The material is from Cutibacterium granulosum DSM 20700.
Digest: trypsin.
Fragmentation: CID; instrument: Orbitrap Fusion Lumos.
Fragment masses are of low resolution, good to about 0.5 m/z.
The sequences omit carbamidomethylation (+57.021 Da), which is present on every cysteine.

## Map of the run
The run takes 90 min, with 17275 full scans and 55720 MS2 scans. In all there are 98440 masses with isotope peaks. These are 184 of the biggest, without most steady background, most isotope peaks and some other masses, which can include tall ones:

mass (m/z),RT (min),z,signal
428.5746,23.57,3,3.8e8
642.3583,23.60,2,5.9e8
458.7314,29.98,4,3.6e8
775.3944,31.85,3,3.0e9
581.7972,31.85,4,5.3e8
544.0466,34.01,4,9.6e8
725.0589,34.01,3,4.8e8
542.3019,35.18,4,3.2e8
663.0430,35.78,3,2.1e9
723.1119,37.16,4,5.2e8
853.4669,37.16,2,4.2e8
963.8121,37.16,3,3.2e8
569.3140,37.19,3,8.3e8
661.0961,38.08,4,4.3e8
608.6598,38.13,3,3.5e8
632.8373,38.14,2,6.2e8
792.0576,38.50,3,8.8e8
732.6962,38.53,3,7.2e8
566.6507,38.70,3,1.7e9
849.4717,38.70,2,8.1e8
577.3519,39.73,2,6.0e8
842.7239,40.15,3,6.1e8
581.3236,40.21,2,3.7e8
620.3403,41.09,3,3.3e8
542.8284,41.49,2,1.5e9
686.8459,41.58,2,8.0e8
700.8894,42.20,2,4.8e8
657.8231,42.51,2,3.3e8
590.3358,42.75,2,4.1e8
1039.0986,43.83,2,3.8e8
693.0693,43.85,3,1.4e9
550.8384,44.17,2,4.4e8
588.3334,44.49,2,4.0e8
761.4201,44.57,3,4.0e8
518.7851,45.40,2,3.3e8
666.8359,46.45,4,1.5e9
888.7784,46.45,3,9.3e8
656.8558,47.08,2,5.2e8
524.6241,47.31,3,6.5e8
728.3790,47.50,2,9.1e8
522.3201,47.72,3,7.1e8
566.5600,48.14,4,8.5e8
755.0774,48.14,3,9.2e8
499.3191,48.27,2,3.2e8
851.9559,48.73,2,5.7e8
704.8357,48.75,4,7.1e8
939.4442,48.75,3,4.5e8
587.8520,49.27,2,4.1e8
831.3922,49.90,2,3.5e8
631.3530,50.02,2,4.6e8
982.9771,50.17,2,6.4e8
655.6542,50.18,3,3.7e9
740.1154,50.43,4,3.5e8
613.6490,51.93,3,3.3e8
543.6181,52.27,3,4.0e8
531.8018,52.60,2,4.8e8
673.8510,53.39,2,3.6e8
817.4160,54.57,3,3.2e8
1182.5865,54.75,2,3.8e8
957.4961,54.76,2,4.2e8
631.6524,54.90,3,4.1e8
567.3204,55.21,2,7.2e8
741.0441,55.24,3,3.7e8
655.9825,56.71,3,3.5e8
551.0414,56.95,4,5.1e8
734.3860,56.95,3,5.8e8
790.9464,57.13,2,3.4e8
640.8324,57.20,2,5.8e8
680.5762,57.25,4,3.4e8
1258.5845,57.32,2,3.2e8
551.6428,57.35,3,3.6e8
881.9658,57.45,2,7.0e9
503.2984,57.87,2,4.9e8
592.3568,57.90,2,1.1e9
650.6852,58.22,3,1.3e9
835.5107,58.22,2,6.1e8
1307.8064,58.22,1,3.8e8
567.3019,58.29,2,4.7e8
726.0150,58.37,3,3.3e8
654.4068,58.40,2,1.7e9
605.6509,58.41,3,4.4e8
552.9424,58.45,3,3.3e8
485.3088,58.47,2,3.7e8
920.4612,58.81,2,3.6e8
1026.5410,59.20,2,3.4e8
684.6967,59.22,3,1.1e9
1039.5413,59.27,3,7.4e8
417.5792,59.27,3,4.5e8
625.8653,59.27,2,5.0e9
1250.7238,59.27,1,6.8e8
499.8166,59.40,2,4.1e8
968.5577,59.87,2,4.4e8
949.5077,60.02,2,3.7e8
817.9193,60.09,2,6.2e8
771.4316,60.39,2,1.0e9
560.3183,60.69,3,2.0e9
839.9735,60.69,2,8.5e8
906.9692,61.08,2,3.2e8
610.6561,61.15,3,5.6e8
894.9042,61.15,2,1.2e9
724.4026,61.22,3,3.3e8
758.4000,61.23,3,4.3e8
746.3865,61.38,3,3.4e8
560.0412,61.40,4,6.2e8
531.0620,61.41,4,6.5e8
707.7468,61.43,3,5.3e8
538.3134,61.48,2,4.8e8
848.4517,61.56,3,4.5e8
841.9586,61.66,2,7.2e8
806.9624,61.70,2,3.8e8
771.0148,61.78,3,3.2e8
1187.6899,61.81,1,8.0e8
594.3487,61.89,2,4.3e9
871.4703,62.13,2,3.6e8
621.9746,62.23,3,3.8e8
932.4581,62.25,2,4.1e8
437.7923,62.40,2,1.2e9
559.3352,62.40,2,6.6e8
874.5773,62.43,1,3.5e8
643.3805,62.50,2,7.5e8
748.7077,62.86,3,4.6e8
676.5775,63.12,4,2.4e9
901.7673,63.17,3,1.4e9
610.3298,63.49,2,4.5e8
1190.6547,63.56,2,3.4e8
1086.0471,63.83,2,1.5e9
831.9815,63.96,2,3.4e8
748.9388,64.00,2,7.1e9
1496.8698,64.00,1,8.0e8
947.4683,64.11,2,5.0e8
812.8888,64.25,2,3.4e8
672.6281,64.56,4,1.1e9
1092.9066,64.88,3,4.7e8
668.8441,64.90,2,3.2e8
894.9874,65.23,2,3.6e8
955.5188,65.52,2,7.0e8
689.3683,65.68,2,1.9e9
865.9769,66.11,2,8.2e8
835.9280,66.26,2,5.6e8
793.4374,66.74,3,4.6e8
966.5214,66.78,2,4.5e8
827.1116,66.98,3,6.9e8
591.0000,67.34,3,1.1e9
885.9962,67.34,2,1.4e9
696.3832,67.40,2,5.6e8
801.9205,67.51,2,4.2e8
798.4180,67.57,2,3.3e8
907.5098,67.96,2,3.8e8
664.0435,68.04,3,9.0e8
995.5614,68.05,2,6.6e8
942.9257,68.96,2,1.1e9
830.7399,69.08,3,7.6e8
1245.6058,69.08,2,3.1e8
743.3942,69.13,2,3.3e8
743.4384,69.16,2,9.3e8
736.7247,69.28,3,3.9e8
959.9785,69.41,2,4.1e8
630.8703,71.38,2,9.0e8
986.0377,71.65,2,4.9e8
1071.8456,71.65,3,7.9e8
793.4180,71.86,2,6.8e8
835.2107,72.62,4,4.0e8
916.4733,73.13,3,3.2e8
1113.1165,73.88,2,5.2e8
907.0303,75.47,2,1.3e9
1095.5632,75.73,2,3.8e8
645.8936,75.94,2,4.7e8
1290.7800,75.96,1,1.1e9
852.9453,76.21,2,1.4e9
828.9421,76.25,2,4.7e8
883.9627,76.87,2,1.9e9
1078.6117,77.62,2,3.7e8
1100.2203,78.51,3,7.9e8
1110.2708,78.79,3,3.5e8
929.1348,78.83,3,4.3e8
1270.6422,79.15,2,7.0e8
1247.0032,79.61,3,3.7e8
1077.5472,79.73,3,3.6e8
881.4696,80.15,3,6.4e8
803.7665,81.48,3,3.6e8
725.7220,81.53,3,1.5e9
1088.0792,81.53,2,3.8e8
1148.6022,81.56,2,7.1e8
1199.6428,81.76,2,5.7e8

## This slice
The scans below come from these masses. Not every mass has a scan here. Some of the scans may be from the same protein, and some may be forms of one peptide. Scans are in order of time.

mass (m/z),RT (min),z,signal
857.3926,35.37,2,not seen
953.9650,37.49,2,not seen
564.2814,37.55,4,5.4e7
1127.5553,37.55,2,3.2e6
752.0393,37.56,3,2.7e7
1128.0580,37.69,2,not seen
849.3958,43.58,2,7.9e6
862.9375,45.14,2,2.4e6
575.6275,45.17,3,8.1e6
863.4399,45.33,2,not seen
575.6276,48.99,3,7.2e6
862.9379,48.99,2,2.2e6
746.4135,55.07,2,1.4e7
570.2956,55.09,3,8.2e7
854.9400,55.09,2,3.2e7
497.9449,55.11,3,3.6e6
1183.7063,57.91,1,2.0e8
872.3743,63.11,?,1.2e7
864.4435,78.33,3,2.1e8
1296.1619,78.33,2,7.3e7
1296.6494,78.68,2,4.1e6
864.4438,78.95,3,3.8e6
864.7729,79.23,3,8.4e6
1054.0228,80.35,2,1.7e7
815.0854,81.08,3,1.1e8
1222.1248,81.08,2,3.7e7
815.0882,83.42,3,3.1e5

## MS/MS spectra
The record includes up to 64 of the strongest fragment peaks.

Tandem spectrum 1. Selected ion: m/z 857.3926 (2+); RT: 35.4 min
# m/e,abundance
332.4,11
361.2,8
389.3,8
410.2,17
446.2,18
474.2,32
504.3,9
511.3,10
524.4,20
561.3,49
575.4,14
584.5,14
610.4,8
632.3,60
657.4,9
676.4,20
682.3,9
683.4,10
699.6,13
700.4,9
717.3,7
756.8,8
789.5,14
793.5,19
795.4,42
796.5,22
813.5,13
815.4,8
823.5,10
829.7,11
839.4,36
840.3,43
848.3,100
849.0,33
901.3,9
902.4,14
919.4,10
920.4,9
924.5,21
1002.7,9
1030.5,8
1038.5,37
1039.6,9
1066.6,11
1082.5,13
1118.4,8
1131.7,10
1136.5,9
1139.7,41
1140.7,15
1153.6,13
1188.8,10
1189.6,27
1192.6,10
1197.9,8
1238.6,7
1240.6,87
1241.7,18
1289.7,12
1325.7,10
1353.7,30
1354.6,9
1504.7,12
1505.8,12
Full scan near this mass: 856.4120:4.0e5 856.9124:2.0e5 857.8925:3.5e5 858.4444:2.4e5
Fragment ions:
389.3: y3
504.3: y4
561.3: y5
632.3: y6
795.4: y7
924.5: y8
1038.5: y9
1139.7: y10
1240.6: y11
1353.7: y12
361.2: b4
474.2: b5
575.4: b6
676.4: b7
919.4: b9
1082.5: b10
1153.6: b11
1325.7: b13
902.4: b9-NH3
1136.5: b11-NH3
1192.6: b12-H2O
446.2: a5
848.3: precursor-H2O++
796.5: y7 13C
1039.6: y9 13C
1140.7: y10 13C
1241.7: y11 13C
1354.6: y12 13C
Best hit: GGM(+15.99)VLTTNEYAGDVDR (confidence 99%)
Source protein: Serine hydroxymethyltransferase (glyA, U1FBK2)

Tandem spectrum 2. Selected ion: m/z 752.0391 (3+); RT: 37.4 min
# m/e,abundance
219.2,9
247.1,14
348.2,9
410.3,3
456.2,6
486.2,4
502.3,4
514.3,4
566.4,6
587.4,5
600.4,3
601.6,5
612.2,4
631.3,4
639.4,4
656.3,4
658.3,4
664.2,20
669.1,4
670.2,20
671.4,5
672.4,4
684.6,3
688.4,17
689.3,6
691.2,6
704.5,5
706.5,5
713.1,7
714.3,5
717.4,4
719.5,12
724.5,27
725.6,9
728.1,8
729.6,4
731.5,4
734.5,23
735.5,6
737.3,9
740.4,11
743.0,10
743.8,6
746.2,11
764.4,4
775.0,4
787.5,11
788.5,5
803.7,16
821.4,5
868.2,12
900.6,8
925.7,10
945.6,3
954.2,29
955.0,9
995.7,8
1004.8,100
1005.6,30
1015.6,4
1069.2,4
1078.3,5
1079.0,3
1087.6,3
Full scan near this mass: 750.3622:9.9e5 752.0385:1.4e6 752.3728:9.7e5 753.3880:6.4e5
Fragment ions:
486.2: y4
587.4: y5
688.4: y6
787.5: y7
900.6: y8
1015.6: y9
803.7: y15++
868.2: y16++
925.7: y17++
954.2: y18++
1004.8: y19++
670.2: y19+++
1078.3: y20++
247.1: b2
348.2: b3
764.4: b7
734.5: b14++
502.3: b5-H2O
631.3: b6-H2O
219.2: a2
689.3: y6 13C
788.5: y7 13C
Best hit: VFTGDEDPVAHADIVTTTTHK (confidence 99%)
Source protein: Serine hydroxymethyltransferase (glyA, U1FBK2)

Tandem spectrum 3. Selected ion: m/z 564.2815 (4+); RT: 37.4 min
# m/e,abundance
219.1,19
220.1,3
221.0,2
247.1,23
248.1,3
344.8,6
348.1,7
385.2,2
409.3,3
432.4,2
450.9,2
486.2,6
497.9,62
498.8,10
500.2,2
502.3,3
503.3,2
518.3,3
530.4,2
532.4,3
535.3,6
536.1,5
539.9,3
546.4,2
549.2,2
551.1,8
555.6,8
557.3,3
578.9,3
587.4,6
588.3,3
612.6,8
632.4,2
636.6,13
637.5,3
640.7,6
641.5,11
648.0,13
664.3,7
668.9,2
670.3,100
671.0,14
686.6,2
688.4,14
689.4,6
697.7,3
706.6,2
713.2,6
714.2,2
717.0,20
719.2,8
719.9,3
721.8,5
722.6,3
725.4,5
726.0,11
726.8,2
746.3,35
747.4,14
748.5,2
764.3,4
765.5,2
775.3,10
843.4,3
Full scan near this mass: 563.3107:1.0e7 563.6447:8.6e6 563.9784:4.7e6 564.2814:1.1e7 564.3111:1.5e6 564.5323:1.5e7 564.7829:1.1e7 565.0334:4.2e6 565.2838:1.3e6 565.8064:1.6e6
The same neutral mass as scan 2, at another charge and at about the same time. The peaks in common include that scan's b2, b3, b7, y4, y5, y6 and y19+++.
Fragment ions:
385.2: y3
486.2: y4
587.4: y5
688.4: y6
612.6: y11++
648.0: y12++
746.3: y14++
497.9: y14+++
636.6: y18+++
670.3: y19+++
247.1: b2
348.1: b3
764.3: b7
219.1: a2
775.3: b15-H2O++ or b15-NH3++
588.3: y5 13C
689.4: y6 13C
765.5: b7 13C
Best hit: VFTGDEDPVAHADIVTTTTHK (confidence 99%)
Source protein: Serine hydroxymethyltransferase (glyA, U1FBK2)

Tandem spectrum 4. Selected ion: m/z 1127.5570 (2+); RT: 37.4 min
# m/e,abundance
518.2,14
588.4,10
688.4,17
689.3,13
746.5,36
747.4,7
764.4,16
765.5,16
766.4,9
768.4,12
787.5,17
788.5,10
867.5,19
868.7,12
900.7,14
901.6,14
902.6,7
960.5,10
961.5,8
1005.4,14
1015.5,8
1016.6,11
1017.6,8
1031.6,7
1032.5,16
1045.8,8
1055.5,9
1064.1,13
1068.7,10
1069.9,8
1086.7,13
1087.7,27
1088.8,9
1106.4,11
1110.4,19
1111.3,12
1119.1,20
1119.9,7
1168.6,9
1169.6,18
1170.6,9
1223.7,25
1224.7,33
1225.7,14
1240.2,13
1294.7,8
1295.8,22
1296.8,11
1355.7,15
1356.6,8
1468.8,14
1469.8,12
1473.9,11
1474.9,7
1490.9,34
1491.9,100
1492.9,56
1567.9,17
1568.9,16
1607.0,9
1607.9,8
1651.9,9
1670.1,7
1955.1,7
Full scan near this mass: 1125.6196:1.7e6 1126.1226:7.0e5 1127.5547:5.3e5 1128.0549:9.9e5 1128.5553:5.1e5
Same neutral mass as scan 2, at another charge and at about the same time. Shared peaks include that scan's b7, y6, y7, y8 and y9.
Fragment ions:
688.4: y6
787.5: y7
900.7: y8
1015.5: y9
1086.7: y10
1223.7: y11
1294.7: y12
1490.9: y14
764.4: b7
960.5: b9
1031.6: b10
1168.6: b11
1473.9: y14-NH3
788.5: y7 13C
1474.9: y14-NH3 13C
Best hit: VFTGDEDPVAHADIVTTTTHK (confidence 90%)
Source protein: Serine hydroxymethyltransferase (glyA, U1FBK2)

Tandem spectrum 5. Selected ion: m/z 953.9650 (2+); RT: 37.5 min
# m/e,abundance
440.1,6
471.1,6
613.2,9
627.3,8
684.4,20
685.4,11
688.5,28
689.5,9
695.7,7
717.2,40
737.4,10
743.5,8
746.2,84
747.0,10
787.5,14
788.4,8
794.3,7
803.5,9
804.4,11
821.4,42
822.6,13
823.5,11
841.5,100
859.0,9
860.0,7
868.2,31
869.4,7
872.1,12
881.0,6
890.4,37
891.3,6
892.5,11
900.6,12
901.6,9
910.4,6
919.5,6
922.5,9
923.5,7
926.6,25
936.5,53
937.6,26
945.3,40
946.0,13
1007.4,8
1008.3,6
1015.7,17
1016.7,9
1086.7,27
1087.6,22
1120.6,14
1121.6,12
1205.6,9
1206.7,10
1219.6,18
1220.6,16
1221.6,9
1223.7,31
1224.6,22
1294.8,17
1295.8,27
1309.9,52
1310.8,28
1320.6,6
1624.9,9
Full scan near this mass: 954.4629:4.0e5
Compared with scan 2, the neutral mass is about 347.18 Da lighter. Shared peaks include that scan's y6, y7, y8, y9 and y16++.
Fragment ions:
688.5: y6
787.5: y7
900.6: y8
1015.7: y9
1086.7: y10
1223.7: y11
1294.8: y12
746.2: y14++
868.2: y16++
613.2: b6
684.4: b7
821.4: b8
892.5: b9
1007.4: b10
1120.6: b11
1219.6: b12
1320.6: b13
881.0: b17++
1206.7: y11-NH3
859.0: y16-H2O++
804.4: b8-NH3
803.5: b8-H2O or y15++
945.3: precursor-H2O++
685.4: b7 13C
689.5: y6 13C
788.4: y7 13C
822.6: b8 13C
901.6: y8 13C
1008.3: b10 13C
1016.7: y9 13C
1087.6: y10 13C
1121.6: b11 13C
1220.6: b12 13C
1224.6: y11 13C
Best hit: GDEDPVAHADIVTTTTHK (confidence 99%)
Source protein: Serine hydroxymethyltransferase (glyA, U1FBK2)

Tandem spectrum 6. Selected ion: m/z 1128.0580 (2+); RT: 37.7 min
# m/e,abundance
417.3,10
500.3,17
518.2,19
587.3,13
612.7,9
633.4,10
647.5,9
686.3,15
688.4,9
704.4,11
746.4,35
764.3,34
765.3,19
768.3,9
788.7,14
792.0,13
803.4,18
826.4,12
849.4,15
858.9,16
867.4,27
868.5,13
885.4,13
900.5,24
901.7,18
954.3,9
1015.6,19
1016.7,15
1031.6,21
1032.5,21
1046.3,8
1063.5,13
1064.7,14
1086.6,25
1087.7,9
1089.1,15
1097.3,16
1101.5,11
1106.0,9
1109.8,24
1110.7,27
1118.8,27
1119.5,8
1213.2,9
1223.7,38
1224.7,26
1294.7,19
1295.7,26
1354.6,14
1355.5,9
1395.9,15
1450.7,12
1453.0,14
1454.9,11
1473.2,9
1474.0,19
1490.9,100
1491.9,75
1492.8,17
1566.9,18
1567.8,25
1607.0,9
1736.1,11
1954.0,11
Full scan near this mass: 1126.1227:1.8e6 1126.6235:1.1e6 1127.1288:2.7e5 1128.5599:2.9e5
Fragment ions:
587.3: y5
688.4: y6
900.5: y8
1015.6: y9
1086.6: y10
1223.7: y11
1294.7: y12
1490.9: y14
764.3: b7
1031.6: b10
1354.6: b13
1566.9: b15
746.4: b7-H2O
1118.8: precursor-H2O++
765.3: b7 13C
901.7: y8 13C
1016.7: y9 13C
1087.7: y10 13C
1224.7: y11 13C
1355.5: b13 13C
1491.9: y14 13C
Best hit: VFTGDEDPVAHADIVTTTTHK as its M+1 isotope (confidence 99%)
Source protein: Serine hydroxymethyltransferase (glyA, U1FBK2)

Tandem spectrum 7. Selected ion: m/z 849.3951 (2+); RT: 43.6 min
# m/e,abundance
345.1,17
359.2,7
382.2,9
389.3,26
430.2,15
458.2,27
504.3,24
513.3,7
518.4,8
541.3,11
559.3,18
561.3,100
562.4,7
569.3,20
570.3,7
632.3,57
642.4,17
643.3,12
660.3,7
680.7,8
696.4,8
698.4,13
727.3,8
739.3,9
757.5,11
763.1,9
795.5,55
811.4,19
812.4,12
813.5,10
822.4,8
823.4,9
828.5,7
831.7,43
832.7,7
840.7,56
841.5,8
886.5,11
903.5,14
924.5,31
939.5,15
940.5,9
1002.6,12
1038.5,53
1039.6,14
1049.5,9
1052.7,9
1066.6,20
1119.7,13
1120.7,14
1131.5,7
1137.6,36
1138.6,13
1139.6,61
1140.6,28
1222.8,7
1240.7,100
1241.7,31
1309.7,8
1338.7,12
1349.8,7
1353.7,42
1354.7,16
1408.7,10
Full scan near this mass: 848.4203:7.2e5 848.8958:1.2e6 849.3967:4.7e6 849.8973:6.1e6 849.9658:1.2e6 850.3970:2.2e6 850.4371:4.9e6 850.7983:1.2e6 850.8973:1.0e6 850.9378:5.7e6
Compared with scan 1, the neutral mass is about 16.00 Da lighter. Shared peaks include scan 1's y5, y6, y7, y8, y9, y10, y11 and y12. Moved by the same mass: scan 1's b4 to 345.1, b5 to 458.2, b6 to 559.3, b7 to 660.3, b9 to 903.5.
Fragment ions:
389.3: y3
504.3: y4
561.3: y5
632.3: y6
795.5: y7
924.5: y8
1038.5: y9
1139.6: y10
1240.7: y11
1353.7: y12
345.1: b4
458.2: b5
559.3: b6
660.3: b7
903.5: b9
1066.6: b10
1137.6: b11
1309.7: b13
1408.7: b14
541.3: b6-H2O
642.4: b7-H2O
757.5: b8-NH3
886.5: b9-NH3
1049.5: b10-NH3
1120.7: b11-NH3
840.7: precursor-H2O++
562.4: y5 13C
1039.6: y9 13C
1138.6: b11 13C
1140.6: y10 13C
1241.7: y11 13C
1354.7: y12 13C
Best hit: GGMVLTTNEYAGDVDR (confidence 99%)
Source protein: Serine hydroxymethyltransferase (glyA, U1FBK2)

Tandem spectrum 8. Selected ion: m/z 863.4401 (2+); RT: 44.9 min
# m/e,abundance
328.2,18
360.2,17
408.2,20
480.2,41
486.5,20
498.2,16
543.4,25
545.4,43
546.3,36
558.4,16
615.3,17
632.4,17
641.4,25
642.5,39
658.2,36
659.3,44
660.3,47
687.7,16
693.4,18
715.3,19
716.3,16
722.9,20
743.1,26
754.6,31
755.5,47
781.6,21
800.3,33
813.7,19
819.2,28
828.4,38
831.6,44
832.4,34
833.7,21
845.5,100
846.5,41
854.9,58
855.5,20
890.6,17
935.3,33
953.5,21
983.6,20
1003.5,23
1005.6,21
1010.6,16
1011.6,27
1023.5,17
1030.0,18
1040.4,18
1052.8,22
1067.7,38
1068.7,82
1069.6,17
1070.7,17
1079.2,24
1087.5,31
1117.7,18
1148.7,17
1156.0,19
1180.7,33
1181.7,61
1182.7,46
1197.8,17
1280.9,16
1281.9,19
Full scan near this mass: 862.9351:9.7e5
Fragment ions:
953.5: y9
1010.6: y10
1067.7: y11
1180.7: y12
545.4: b5
658.2: b6
715.3: b7
754.6: y15++ or b15++
854.9: precursor-NH3++
Best hit: GCPMVLGGPLGHIM(+15.99)AAK as its M+1 isotope (confidence 75%)
Source protein: Serine hydroxymethyltransferase (glyA, U1FBK2), if the peptide is right

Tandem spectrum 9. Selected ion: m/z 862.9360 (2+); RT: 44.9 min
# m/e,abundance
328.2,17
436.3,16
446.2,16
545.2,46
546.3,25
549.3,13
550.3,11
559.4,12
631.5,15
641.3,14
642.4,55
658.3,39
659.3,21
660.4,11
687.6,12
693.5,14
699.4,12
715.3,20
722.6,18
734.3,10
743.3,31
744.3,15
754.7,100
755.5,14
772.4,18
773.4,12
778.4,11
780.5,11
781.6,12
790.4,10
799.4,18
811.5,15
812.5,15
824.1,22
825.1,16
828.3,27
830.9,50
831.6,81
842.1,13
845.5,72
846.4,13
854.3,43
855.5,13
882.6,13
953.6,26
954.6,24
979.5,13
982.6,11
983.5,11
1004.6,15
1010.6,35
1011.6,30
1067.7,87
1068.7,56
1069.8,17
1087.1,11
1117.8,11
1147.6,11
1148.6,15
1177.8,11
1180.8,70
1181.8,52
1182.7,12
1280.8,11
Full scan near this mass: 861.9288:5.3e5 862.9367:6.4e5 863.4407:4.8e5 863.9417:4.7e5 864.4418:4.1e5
Fragment ions:
436.3: y4
549.3: y5
743.3: y7
953.6: y9
1010.6: y10
1067.7: y11
1180.8: y12
446.2: b4
545.2: b5
658.3: b6
715.3: b7
772.4: b8
982.6: b10
1148.6: a12
754.7: y15++ or b15++
854.3: precursor-H2O++
659.3: b6 13C
744.3: y7 13C
1068.7: y11 13C
1181.8: y12 13C
Best hit: GCPMVLGGPLGHIM(+15.99)AAK (confidence 99%)
Source protein: Serine hydroxymethyltransferase (glyA, U1FBK2)

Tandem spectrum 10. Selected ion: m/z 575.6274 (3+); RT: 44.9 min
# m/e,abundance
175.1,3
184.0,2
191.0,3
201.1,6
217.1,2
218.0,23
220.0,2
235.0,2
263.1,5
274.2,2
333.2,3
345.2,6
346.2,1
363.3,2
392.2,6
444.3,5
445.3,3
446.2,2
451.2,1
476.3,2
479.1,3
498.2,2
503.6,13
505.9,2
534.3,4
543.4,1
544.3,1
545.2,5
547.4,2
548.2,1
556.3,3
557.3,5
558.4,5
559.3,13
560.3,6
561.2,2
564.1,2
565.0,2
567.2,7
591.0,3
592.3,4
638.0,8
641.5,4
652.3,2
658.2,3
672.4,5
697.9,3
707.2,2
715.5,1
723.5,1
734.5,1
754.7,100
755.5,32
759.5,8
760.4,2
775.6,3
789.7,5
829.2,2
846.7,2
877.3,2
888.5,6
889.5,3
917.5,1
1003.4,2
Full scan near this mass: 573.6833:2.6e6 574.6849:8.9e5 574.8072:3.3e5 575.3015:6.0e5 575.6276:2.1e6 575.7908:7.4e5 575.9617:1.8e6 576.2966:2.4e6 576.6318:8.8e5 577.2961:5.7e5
Fragment ions:
534.3: y11++
591.0: y12++
503.6: y15+++
545.2: b5
658.2: b6
218.0: b2 or y2
754.7: y15++ or b15++
Best hit: GCPMVLGGPLGHIM(+15.99)AAK (confidence 90%)
Source protein: Serine hydroxymethyltransferase (glyA, U1FBK2)

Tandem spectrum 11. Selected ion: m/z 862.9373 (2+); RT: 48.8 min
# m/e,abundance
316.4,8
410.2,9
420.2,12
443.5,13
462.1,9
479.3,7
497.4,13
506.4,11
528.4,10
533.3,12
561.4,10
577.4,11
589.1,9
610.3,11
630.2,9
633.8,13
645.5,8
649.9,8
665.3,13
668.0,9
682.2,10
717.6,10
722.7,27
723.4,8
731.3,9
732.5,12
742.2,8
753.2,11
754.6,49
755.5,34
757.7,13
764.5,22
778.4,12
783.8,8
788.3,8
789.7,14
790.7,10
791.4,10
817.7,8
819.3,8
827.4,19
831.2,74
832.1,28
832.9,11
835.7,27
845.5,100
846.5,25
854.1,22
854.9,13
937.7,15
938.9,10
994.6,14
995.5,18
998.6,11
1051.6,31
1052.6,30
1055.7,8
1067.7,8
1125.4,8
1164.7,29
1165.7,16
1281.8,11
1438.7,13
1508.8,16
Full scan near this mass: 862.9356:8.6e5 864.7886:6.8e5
Fragment ions:
420.2: y4
533.3: y5
937.7: y9
994.6: y10
1051.6: y11
1164.7: y12
462.1: b4
561.4: b5
731.3: b7
788.3: b8
998.6: b10
1055.7: b11
754.6: y15++ or b15++
854.1: precursor-H2O++
1165.7: y12 13C
Best hit: GCPM(+15.99)VLGGPLGHIMAAK (confidence 99%)
Source protein: Serine hydroxymethyltransferase (glyA, U1FBK2)

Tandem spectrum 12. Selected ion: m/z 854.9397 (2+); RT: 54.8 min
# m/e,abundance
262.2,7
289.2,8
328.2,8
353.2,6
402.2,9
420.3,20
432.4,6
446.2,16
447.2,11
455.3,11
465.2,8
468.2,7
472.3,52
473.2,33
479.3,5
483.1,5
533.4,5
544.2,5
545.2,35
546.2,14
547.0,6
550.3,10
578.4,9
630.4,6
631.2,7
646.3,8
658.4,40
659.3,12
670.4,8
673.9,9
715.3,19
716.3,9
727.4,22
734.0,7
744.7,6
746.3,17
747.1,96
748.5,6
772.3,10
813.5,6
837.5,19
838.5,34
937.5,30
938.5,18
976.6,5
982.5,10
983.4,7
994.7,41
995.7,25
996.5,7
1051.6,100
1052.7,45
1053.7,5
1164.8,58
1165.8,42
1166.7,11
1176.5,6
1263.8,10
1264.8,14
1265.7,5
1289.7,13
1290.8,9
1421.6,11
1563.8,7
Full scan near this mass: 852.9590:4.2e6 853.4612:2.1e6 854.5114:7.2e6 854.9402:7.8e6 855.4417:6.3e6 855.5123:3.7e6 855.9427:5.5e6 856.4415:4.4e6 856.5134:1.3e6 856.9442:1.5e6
Compared with scan 9, the neutral mass is about 15.99 Da lighter. Recurring here: that scan's b4, b5, b6, b7, b8 and b10. Shifted by that mass: scan 9's y4 to 420.3, y5 to 533.4, y7 to 727.4, y9 to 937.5, y10 to 994.7.
Fragment ions:
289.2: y3
420.3: y4
533.4: y5
670.4: y6
727.4: y7
937.5: y9
994.7: y10
1051.6: y11
1164.8: y12
1263.8: y13
446.2: b4
545.2: b5
658.4: b6
715.3: b7
772.3: b8
982.5: b10
1176.5: b12
1289.7: b13
402.2: y4-H2O
976.6: y10-H2O
630.4: a6
546.2: b5 13C
659.3: b6 13C
716.3: b7 13C
938.5: y9 13C
983.4: b10 13C
995.7: y10 13C
1052.7: y11 13C
1165.8: y12 13C
1290.8: b13 13C
Best hit: GCPMVLGGPLGHIMAAK (confidence 99%)
Source protein: Serine hydroxymethyltransferase (glyA, U1FBK2)

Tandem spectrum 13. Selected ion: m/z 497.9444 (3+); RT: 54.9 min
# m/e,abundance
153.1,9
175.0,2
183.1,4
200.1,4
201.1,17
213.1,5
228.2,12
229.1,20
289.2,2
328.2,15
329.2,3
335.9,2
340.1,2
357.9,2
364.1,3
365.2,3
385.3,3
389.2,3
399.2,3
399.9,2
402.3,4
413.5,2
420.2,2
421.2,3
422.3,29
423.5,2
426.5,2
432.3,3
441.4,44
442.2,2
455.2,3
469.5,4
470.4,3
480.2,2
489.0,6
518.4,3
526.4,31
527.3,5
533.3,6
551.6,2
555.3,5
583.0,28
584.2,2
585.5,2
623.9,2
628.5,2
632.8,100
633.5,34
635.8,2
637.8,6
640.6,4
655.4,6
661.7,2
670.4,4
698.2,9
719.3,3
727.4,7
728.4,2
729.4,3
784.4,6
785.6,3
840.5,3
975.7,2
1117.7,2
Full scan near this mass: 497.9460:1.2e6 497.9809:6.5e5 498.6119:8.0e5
Relative to scan 12, this peptide measures about 217.05 Da lighter. The two peak together, so the shorter may have broken off the longer in the ion source. Shared peaks include scan 12's y3, y4, y5, y6 and y7. Moved by the same mass: scan 12's b4 to 229.1 (b2 here), b5 to 328.2 (b3 here), b6 to 441.4 (b4 here), b8 to 555.3 (b6 here).
Fragment ions:
289.2: y3
420.2: y4
533.3: y5
670.4: y6
727.4: y7
840.5: y8
469.5: y9++
526.4: y11++
583.0: y12++
632.8: y13++
422.3: y13+++
698.2: y14++
229.1: b2
328.2: b3
441.4: b4
555.3: b6
200.1: y2-H2O
201.1: a2 or y2-NH3
728.4: y7 13C
Best hit: PMVLGGPLGHIMAAK (confidence 99%)
Source protein: Serine hydroxymethyltransferase (glyA, U1FBK2)

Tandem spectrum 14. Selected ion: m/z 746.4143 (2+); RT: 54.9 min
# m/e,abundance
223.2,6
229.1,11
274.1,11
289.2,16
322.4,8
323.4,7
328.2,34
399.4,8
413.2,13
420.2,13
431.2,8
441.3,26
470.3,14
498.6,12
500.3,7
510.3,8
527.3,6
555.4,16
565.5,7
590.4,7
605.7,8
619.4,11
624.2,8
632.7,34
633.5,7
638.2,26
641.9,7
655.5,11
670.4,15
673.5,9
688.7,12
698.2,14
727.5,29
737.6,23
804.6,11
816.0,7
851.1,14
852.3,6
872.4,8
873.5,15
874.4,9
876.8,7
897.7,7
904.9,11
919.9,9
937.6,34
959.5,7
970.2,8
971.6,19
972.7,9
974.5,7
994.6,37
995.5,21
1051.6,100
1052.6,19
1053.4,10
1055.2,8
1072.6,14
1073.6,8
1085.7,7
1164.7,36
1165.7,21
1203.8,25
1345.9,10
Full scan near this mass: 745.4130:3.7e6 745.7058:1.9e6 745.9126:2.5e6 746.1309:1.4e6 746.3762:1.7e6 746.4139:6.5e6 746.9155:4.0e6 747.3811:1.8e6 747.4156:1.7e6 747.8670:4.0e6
The same neutral mass as scan 13, at another charge and at about the same time. Shared peaks include that scan's b4, b6, y3, y4, y6, y7, y13++ and y14++.
Fragment ions:
289.2: y3
420.2: y4
670.4: y6
727.5: y7
937.6: y9
994.6: y10
1051.6: y11
1164.7: y12
632.7: y13++
698.2: y14++
229.1: b2
328.2: b3
441.3: b4
555.4: b6
959.5: b10
1072.6: b11
1203.8: b12
1345.9: b14
673.5: b14++
413.2: a4
470.3: a5
527.3: a6
737.6: precursor-H2O++
995.5: y10 13C
1052.6: y11 13C
1073.6: b11 13C
1165.7: y12 13C
Best hit: PMVLGGPLGHIMAAK (confidence 99%)
Source protein: Serine hydroxymethyltransferase (glyA, U1FBK2)

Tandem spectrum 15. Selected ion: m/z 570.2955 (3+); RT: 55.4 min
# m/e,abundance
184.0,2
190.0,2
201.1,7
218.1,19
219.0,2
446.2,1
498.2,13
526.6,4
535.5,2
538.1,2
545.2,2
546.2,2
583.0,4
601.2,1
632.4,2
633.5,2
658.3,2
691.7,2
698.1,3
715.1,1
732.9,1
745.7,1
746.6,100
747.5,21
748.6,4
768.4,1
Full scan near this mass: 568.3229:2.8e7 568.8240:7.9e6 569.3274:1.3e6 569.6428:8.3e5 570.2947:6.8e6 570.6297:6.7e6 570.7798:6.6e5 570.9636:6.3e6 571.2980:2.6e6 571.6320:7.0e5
Relative to scan 13, this peptide measures about 217.05 Da heavier. The two peak together, so the shorter may have broken off the longer in the ion source. Recurring here: scan 13's y11++, y12++, y13++ and y14++.
Fragment ions:
218.1: y2
526.6: y11++
583.0: y12++
632.4: y13++
698.1: y14++
498.2: y15+++ or y10++
746.6: y15++ or b15++
Best hit: GCPMVLGGPLGHIMAAK (confidence 90%)
Source protein: Serine hydroxymethyltransferase (glyA, U1FBK2)

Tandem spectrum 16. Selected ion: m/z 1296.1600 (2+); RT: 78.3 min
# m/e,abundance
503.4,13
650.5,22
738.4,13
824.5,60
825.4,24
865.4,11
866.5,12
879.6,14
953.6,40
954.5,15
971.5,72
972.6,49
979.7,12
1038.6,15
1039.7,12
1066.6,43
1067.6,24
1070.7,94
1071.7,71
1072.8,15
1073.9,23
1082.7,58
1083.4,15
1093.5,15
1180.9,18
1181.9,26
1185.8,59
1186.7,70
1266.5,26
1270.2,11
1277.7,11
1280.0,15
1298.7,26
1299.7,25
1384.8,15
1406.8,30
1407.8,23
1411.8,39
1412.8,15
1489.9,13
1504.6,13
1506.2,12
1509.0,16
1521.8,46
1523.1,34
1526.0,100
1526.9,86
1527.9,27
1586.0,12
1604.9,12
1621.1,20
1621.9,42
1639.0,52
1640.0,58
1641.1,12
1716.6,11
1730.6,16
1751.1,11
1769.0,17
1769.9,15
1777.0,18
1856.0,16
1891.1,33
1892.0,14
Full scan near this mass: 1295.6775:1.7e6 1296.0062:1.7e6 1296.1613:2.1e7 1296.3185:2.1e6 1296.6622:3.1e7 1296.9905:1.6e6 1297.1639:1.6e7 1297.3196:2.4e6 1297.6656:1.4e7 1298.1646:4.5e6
Fragment ions:
503.4: y5
650.5: y6
824.5: y8
971.5: y9
1070.7: y10
1185.8: y11
1298.7: y12
1411.8: y13
1526.0: y14
1639.0: y15
953.6: b9
1066.6: b10
1406.8: b13
1521.8: b14
879.6: y16-H2O++
1038.6: a10
825.4: y8 13C
972.6: y9 13C
1067.6: b10 13C
1071.7: y10 13C
1299.7: y12 13C
1407.8: b13 13C
1412.8: y13 13C
1526.9: y14 13C
1640.0: y15 13C
Best hit: LVTDGTDNHINLLDVFSSFGLTGR (confidence 90%)
Source protein: Serine hydroxymethyltransferase (glyA, U1FBK2)

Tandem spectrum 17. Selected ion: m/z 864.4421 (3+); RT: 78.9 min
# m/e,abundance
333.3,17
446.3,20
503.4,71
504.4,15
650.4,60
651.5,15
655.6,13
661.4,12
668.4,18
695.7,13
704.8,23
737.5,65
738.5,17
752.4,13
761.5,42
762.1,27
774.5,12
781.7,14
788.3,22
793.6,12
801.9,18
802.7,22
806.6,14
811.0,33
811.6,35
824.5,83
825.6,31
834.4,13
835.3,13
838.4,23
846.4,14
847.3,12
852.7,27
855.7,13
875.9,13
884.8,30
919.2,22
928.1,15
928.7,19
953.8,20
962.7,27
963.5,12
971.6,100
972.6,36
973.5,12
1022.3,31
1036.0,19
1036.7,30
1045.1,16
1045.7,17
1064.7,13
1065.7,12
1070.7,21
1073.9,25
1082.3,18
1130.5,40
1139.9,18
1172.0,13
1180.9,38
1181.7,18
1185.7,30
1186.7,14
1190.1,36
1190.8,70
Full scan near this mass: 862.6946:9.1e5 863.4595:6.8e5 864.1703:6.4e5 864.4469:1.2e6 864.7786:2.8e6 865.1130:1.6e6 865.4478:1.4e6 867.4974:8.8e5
Same neutral mass as scan 16, at another charge. Recurring here: scan 16's y5, y6, y8, y9, y10 and y11.
Fragment ions:
333.3: y3
446.3: y4
503.4: y5
650.4: y6
737.5: y7
824.5: y8
971.6: y9
1070.7: y10
1185.7: y11
1082.3: y20++
1139.9: y21++
1190.1: y22++
761.5: b14++
811.0: b15++
884.8: b16++
928.1: b17++
1073.9: b20++
1130.5: b21++
1180.9: b22++
806.6: y8-H2O
919.2: b17-H2O++
962.7: b18-H2O++
1064.7: b20-H2O++
504.4: y5 13C
651.5: y6 13C
738.5: y7 13C
825.6: y8 13C
972.6: y9 13C
1186.7: y11 13C
Best hit: LVTDGTDNHINLLDVFSSFGLTGR (confidence 99%)
Source protein: Serine hydroxymethyltransferase (glyA, U1FBK2)

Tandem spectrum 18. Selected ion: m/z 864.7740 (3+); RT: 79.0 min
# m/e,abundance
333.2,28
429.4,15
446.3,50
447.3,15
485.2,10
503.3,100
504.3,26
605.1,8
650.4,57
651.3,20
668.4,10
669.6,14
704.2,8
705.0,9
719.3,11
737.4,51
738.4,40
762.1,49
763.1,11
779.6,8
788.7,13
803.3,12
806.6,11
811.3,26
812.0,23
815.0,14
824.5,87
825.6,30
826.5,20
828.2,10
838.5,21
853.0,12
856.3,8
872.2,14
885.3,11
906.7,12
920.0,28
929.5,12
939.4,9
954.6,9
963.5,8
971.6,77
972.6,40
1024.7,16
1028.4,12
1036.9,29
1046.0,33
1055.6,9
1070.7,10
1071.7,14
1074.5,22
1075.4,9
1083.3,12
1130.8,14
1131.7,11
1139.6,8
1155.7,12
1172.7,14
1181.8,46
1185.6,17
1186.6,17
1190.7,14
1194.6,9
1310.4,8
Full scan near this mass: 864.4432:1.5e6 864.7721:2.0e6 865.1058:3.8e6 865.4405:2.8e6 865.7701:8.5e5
Relative to scan 16, the neutral mass is about 0.99 Da heavier. Recurring here: that scan's y5, y6, y8, y9, y10 and y11.
Fragment ions:
333.2: y3
446.3: y4
503.3: y5
650.4: y6
737.4: y7
824.5: y8
971.6: y9
1070.7: y10
1185.6: y11
1190.7: y22++
429.4: b4
704.2: b13++
762.1: b14++
1046.0: b19++
1130.8: b21++
447.3: y4 13C
504.3: y5 13C
651.3: y6 13C
825.6: y8 13C
972.6: y9 13C
Best hit: LVTDGTDNHIN(+0.98)LLDVFSSFGLTGR (confidence 60%); alternatively LVTDGTDN(+0.98)HINLLDVFSSFGLTGR (confidence 30%)
These differ only in where the modification sits.
Source protein: Serine hydroxymethyltransferase (glyA, U1FBK2)

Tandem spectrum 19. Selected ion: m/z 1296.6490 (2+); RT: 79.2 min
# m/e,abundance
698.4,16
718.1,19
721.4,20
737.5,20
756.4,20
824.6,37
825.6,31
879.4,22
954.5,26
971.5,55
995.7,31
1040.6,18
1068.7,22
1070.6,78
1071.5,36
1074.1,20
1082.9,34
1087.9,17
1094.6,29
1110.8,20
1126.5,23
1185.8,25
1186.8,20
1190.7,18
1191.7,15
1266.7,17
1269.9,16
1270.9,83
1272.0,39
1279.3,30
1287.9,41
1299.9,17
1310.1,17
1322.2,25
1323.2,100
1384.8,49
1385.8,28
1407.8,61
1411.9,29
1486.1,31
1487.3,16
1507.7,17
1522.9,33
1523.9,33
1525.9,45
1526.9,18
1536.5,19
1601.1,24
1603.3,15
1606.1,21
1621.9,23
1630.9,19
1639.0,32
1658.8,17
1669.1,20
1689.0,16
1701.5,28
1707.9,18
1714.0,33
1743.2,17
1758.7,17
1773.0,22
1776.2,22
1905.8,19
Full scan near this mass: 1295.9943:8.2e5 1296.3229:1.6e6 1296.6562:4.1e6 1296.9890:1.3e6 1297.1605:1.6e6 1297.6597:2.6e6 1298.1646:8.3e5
Against scan 16, the neutral mass is about 0.98 Da heavier. Recurring here: that scan's y8, y9, y10, y11, y13, y14 and y15.
Fragment ions:
737.5: y7
824.6: y8
971.5: y9
1070.6: y10
1185.8: y11
1411.9: y13
1525.9: y14
1639.0: y15
1082.9: y20++
1190.7: y22++
954.5: b9
1407.8: b13
1522.9: b14
1621.9: b15
1266.7: a12
1287.9: precursor-H2O++
1071.5: y10 13C
1186.8: y11 13C
1523.9: b14 13C
1526.9: y14 13C
Best hit: LVTDGTDN(+0.98)HINLLDVFSSFGLTGR (confidence 90%)
Source protein: Serine hydroxymethyltransferase (glyA, U1FBK2)

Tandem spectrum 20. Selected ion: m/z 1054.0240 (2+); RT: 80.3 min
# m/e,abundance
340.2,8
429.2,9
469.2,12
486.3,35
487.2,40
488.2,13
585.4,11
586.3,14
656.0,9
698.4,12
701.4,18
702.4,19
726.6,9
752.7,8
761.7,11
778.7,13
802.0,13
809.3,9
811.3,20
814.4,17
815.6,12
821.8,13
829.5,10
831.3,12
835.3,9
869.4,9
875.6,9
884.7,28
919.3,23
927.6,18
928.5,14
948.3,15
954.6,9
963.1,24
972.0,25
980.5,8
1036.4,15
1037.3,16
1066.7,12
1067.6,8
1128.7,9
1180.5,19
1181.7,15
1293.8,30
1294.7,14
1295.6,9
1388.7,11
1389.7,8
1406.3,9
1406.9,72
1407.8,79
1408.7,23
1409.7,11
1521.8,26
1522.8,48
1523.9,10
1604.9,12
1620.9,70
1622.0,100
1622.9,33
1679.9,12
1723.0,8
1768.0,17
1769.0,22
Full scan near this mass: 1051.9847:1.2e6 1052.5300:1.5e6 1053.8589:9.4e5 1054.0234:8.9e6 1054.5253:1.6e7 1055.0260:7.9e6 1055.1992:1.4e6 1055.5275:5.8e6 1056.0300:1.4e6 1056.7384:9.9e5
Compared with scan 17, this peptide measures about 484.27 Da lighter. Recurring here: that scan's b16++. Shifted by that mass, divided by the ion's charge: scan 17's y8 to 340.2 (y3 here), y9 to 487.2 (y4 here), y10 to 586.3 (y5 here), y11 to 701.4 (y6 here), y22++ to 948.3 (y17++ here).
Fragment ions:
340.2: y3
487.2: y4
586.3: y5
701.4: y6
814.4: y7
927.6: y8
1622.0: y14
948.3: y17++
429.2: b4
486.3: b5
702.4: b7
1066.7: b10
1180.5: b11
1293.8: b12
1406.9: b13
1521.8: b14
1620.9: b15
1768.0: b16
884.7: b16++
1388.7: b13-H2O or y12-NH3
488.2: y4 13C
1067.6: b10 13C
1181.7: b11 13C
1294.7: b12 13C
1407.8: b13 13C
1622.9: y14 13C
1769.0: b16 13C
Best hit: LVTDGTDNHINLLDVFSSF (confidence 99%)
Source protein: Serine hydroxymethyltransferase (glyA, U1FBK2)

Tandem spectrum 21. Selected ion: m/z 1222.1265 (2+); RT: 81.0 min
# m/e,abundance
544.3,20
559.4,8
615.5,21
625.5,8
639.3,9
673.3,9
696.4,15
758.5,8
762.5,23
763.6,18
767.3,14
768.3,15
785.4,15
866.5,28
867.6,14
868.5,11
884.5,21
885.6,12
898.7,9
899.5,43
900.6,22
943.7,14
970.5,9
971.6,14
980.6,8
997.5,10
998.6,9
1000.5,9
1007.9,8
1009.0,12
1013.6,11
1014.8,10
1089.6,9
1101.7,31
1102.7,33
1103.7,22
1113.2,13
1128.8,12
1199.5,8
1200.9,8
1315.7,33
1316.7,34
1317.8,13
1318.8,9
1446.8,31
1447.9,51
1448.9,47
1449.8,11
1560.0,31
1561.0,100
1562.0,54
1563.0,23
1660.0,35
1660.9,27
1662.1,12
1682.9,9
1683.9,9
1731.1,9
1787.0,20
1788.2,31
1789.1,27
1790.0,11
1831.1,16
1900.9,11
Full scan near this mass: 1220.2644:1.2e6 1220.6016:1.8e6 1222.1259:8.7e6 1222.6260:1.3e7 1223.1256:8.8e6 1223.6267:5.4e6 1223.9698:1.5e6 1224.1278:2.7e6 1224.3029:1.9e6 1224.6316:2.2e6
Fragment ions:
544.3: y6
615.5: y7
762.5: y8
899.5: y9
970.5: y10
1101.7: y11
1315.7: y13
1446.8: y14
1560.0: y15
1787.0: y18
943.7: y19++
785.4: b8
884.5: b9
997.5: b10
639.3: b6-H2O
696.4: b7-H2O
767.3: b8-H2O
866.5: b9-H2O
980.6: b10-NH3
867.6: b9-H2O 13C
885.6: b9 13C
900.6: y9 13C
1316.7: y13 13C
Best hit: EIADEVGAVLMVDMAHFAGLVAGK (confidence 99%)
Source protein: Serine hydroxymethyltransferase (glyA, U1FBK2)

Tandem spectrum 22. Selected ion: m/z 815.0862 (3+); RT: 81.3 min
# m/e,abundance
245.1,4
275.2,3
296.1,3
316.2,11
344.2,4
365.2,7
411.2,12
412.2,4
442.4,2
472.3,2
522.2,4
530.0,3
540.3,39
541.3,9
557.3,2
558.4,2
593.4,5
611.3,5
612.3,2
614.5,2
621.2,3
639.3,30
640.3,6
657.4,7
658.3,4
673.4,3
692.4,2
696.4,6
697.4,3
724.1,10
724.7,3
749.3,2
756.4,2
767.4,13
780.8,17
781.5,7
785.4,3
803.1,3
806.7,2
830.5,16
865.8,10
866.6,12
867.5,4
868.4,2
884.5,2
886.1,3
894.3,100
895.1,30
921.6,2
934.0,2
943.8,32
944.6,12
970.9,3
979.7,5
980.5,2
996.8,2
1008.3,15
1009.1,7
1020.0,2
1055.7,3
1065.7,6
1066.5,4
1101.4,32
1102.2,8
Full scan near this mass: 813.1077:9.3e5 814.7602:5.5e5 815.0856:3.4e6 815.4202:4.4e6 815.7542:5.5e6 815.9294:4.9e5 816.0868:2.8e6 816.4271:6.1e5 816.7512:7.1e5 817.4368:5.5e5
Same neutral mass as scan 21, at another charge and at about the same time. Shared peaks include that scan's b8, b9 and y19++.
Fragment ions:
275.2: y3
724.1: y14++
780.8: y15++
865.8: y17++
894.3: y18++
943.8: y19++
1008.3: y20++
1065.7: y21++
558.4: b5
657.4: b6
785.4: b8
884.5: b9
614.5: b12++
296.1: b3-H2O
411.2: b4-H2O
540.3: b5-H2O
639.3: b6-H2O
696.4: b7-H2O
767.4: b8-H2O
866.6: b9-H2O
1101.4: y11 or y22++
412.2: b4-H2O 13C
541.3: b5-H2O 13C
640.3: b6-H2O 13C
697.4: b7-H2O 13C
867.5: b9-H2O 13C
Best hit: EIADEVGAVLMVDMAHFAGLVAGK (confidence 99%)
Source protein: Serine hydroxymethyltransferase (glyA, U1FBK2)

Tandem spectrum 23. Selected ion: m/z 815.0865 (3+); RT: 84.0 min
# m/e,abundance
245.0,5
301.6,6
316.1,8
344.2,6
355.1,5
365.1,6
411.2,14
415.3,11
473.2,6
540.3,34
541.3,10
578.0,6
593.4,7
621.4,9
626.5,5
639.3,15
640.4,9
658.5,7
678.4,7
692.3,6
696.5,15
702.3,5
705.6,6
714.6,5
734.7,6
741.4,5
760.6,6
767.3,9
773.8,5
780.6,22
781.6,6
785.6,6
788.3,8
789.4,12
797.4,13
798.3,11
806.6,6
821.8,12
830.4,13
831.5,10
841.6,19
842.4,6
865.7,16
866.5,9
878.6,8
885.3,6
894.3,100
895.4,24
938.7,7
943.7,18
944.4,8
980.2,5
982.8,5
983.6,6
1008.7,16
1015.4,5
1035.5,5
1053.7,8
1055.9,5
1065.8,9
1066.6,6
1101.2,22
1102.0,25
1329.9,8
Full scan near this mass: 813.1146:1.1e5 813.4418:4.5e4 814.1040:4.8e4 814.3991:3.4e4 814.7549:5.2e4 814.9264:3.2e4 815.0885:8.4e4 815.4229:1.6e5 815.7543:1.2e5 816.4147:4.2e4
Same precursor as scan 22, but 3 min later. The peaks in common include scan 22's y15++, y17++, y18++, y19++ and y21++.
Fragment ions:
658.5: y13++
780.6: y15++
830.4: y16++
865.7: y17++
894.3: y18++
943.7: y19++
1065.8: y21++
1101.2: y22++
841.6: b16++
1035.5: b20++
411.2: b4-H2O
540.3: b5-H2O
639.3: b6-H2O
767.3: b8-H2O
541.3: b5-H2O 13C
Best hit: EIADEVGAVLMVDMAHFAGLVAGK (confidence 90%)
Source protein: Serine hydroxymethyltransferase (glyA, U1FBK2)

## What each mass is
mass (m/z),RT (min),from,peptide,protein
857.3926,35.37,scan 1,GGM(+15.99)VLTTNEYAGDVDR,glyA
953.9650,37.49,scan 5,GDEDPVAHADIVTTTTHK,glyA
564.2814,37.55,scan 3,VFTGDEDPVAHADIVTTTTHK,glyA
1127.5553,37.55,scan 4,VFTGDEDPVAHADIVTTTTHK,glyA
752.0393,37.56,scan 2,VFTGDEDPVAHADIVTTTTHK,glyA
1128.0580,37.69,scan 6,VFTGDEDPVAHADIVTTTTHK as its M+1 isotope,glyA
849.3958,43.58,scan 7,GGMVLTTNEYAGDVDR,glyA
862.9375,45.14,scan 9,GCPMVLGGPLGHIM(+15.99)AAK,glyA
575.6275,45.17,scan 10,GCPMVLGGPLGHIM(+15.99)AAK,glyA
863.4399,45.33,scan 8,GCPMVLGGPLGHIM(+15.99)AAK as its M+1 isotope (uncertain),"glyA, if the peptide is right"
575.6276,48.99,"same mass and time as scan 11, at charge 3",GCPM(+15.99)VLGGPLGHIMAAK,glyA
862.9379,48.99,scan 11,GCPM(+15.99)VLGGPLGHIMAAK,glyA
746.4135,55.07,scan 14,PMVLGGPLGHIMAAK,glyA
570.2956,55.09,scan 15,GCPMVLGGPLGHIMAAK,glyA
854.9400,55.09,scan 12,GCPMVLGGPLGHIMAAK,glyA
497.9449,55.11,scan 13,PMVLGGPLGHIMAAK,glyA
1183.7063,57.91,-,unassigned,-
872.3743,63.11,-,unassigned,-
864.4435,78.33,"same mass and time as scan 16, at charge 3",LVTDGTDNHINLLDVFSSFGLTGR,glyA
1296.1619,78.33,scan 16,LVTDGTDNHINLLDVFSSFGLTGR,glyA
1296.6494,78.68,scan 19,LVTDGTDN(+0.98)HINLLDVFSSFGLTGR,glyA
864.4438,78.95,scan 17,LVTDGTDNHINLLDVFSSFGLTGR,glyA
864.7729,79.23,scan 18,LVTDGTDNHIN(+0.98)LLDVFSSFGLTGR (site uncertain),glyA
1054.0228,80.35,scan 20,LVTDGTDNHINLLDVFSSF,glyA
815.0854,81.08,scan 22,EIADEVGAVLMVDMAHFAGLVAGK,glyA
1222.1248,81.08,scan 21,EIADEVGAVLMVDMAHFAGLVAGK,glyA
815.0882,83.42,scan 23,EIADEVGAVLMVDMAHFAGLVAGK,glyA

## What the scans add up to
- Scans 1, 2, 3, 4, 5, 6, 7, 9, 10, 11, 12, 13, 14, 15, 16, 17, 18, 19, 20, 21, 22 and 23: 8 peptides of Serine hydroxymethyltransferase (glyA, U1FBK2). These scans cover residues 240-284, 291-323 and 360-383 of its 489 residues. Scan 8 may belong here too.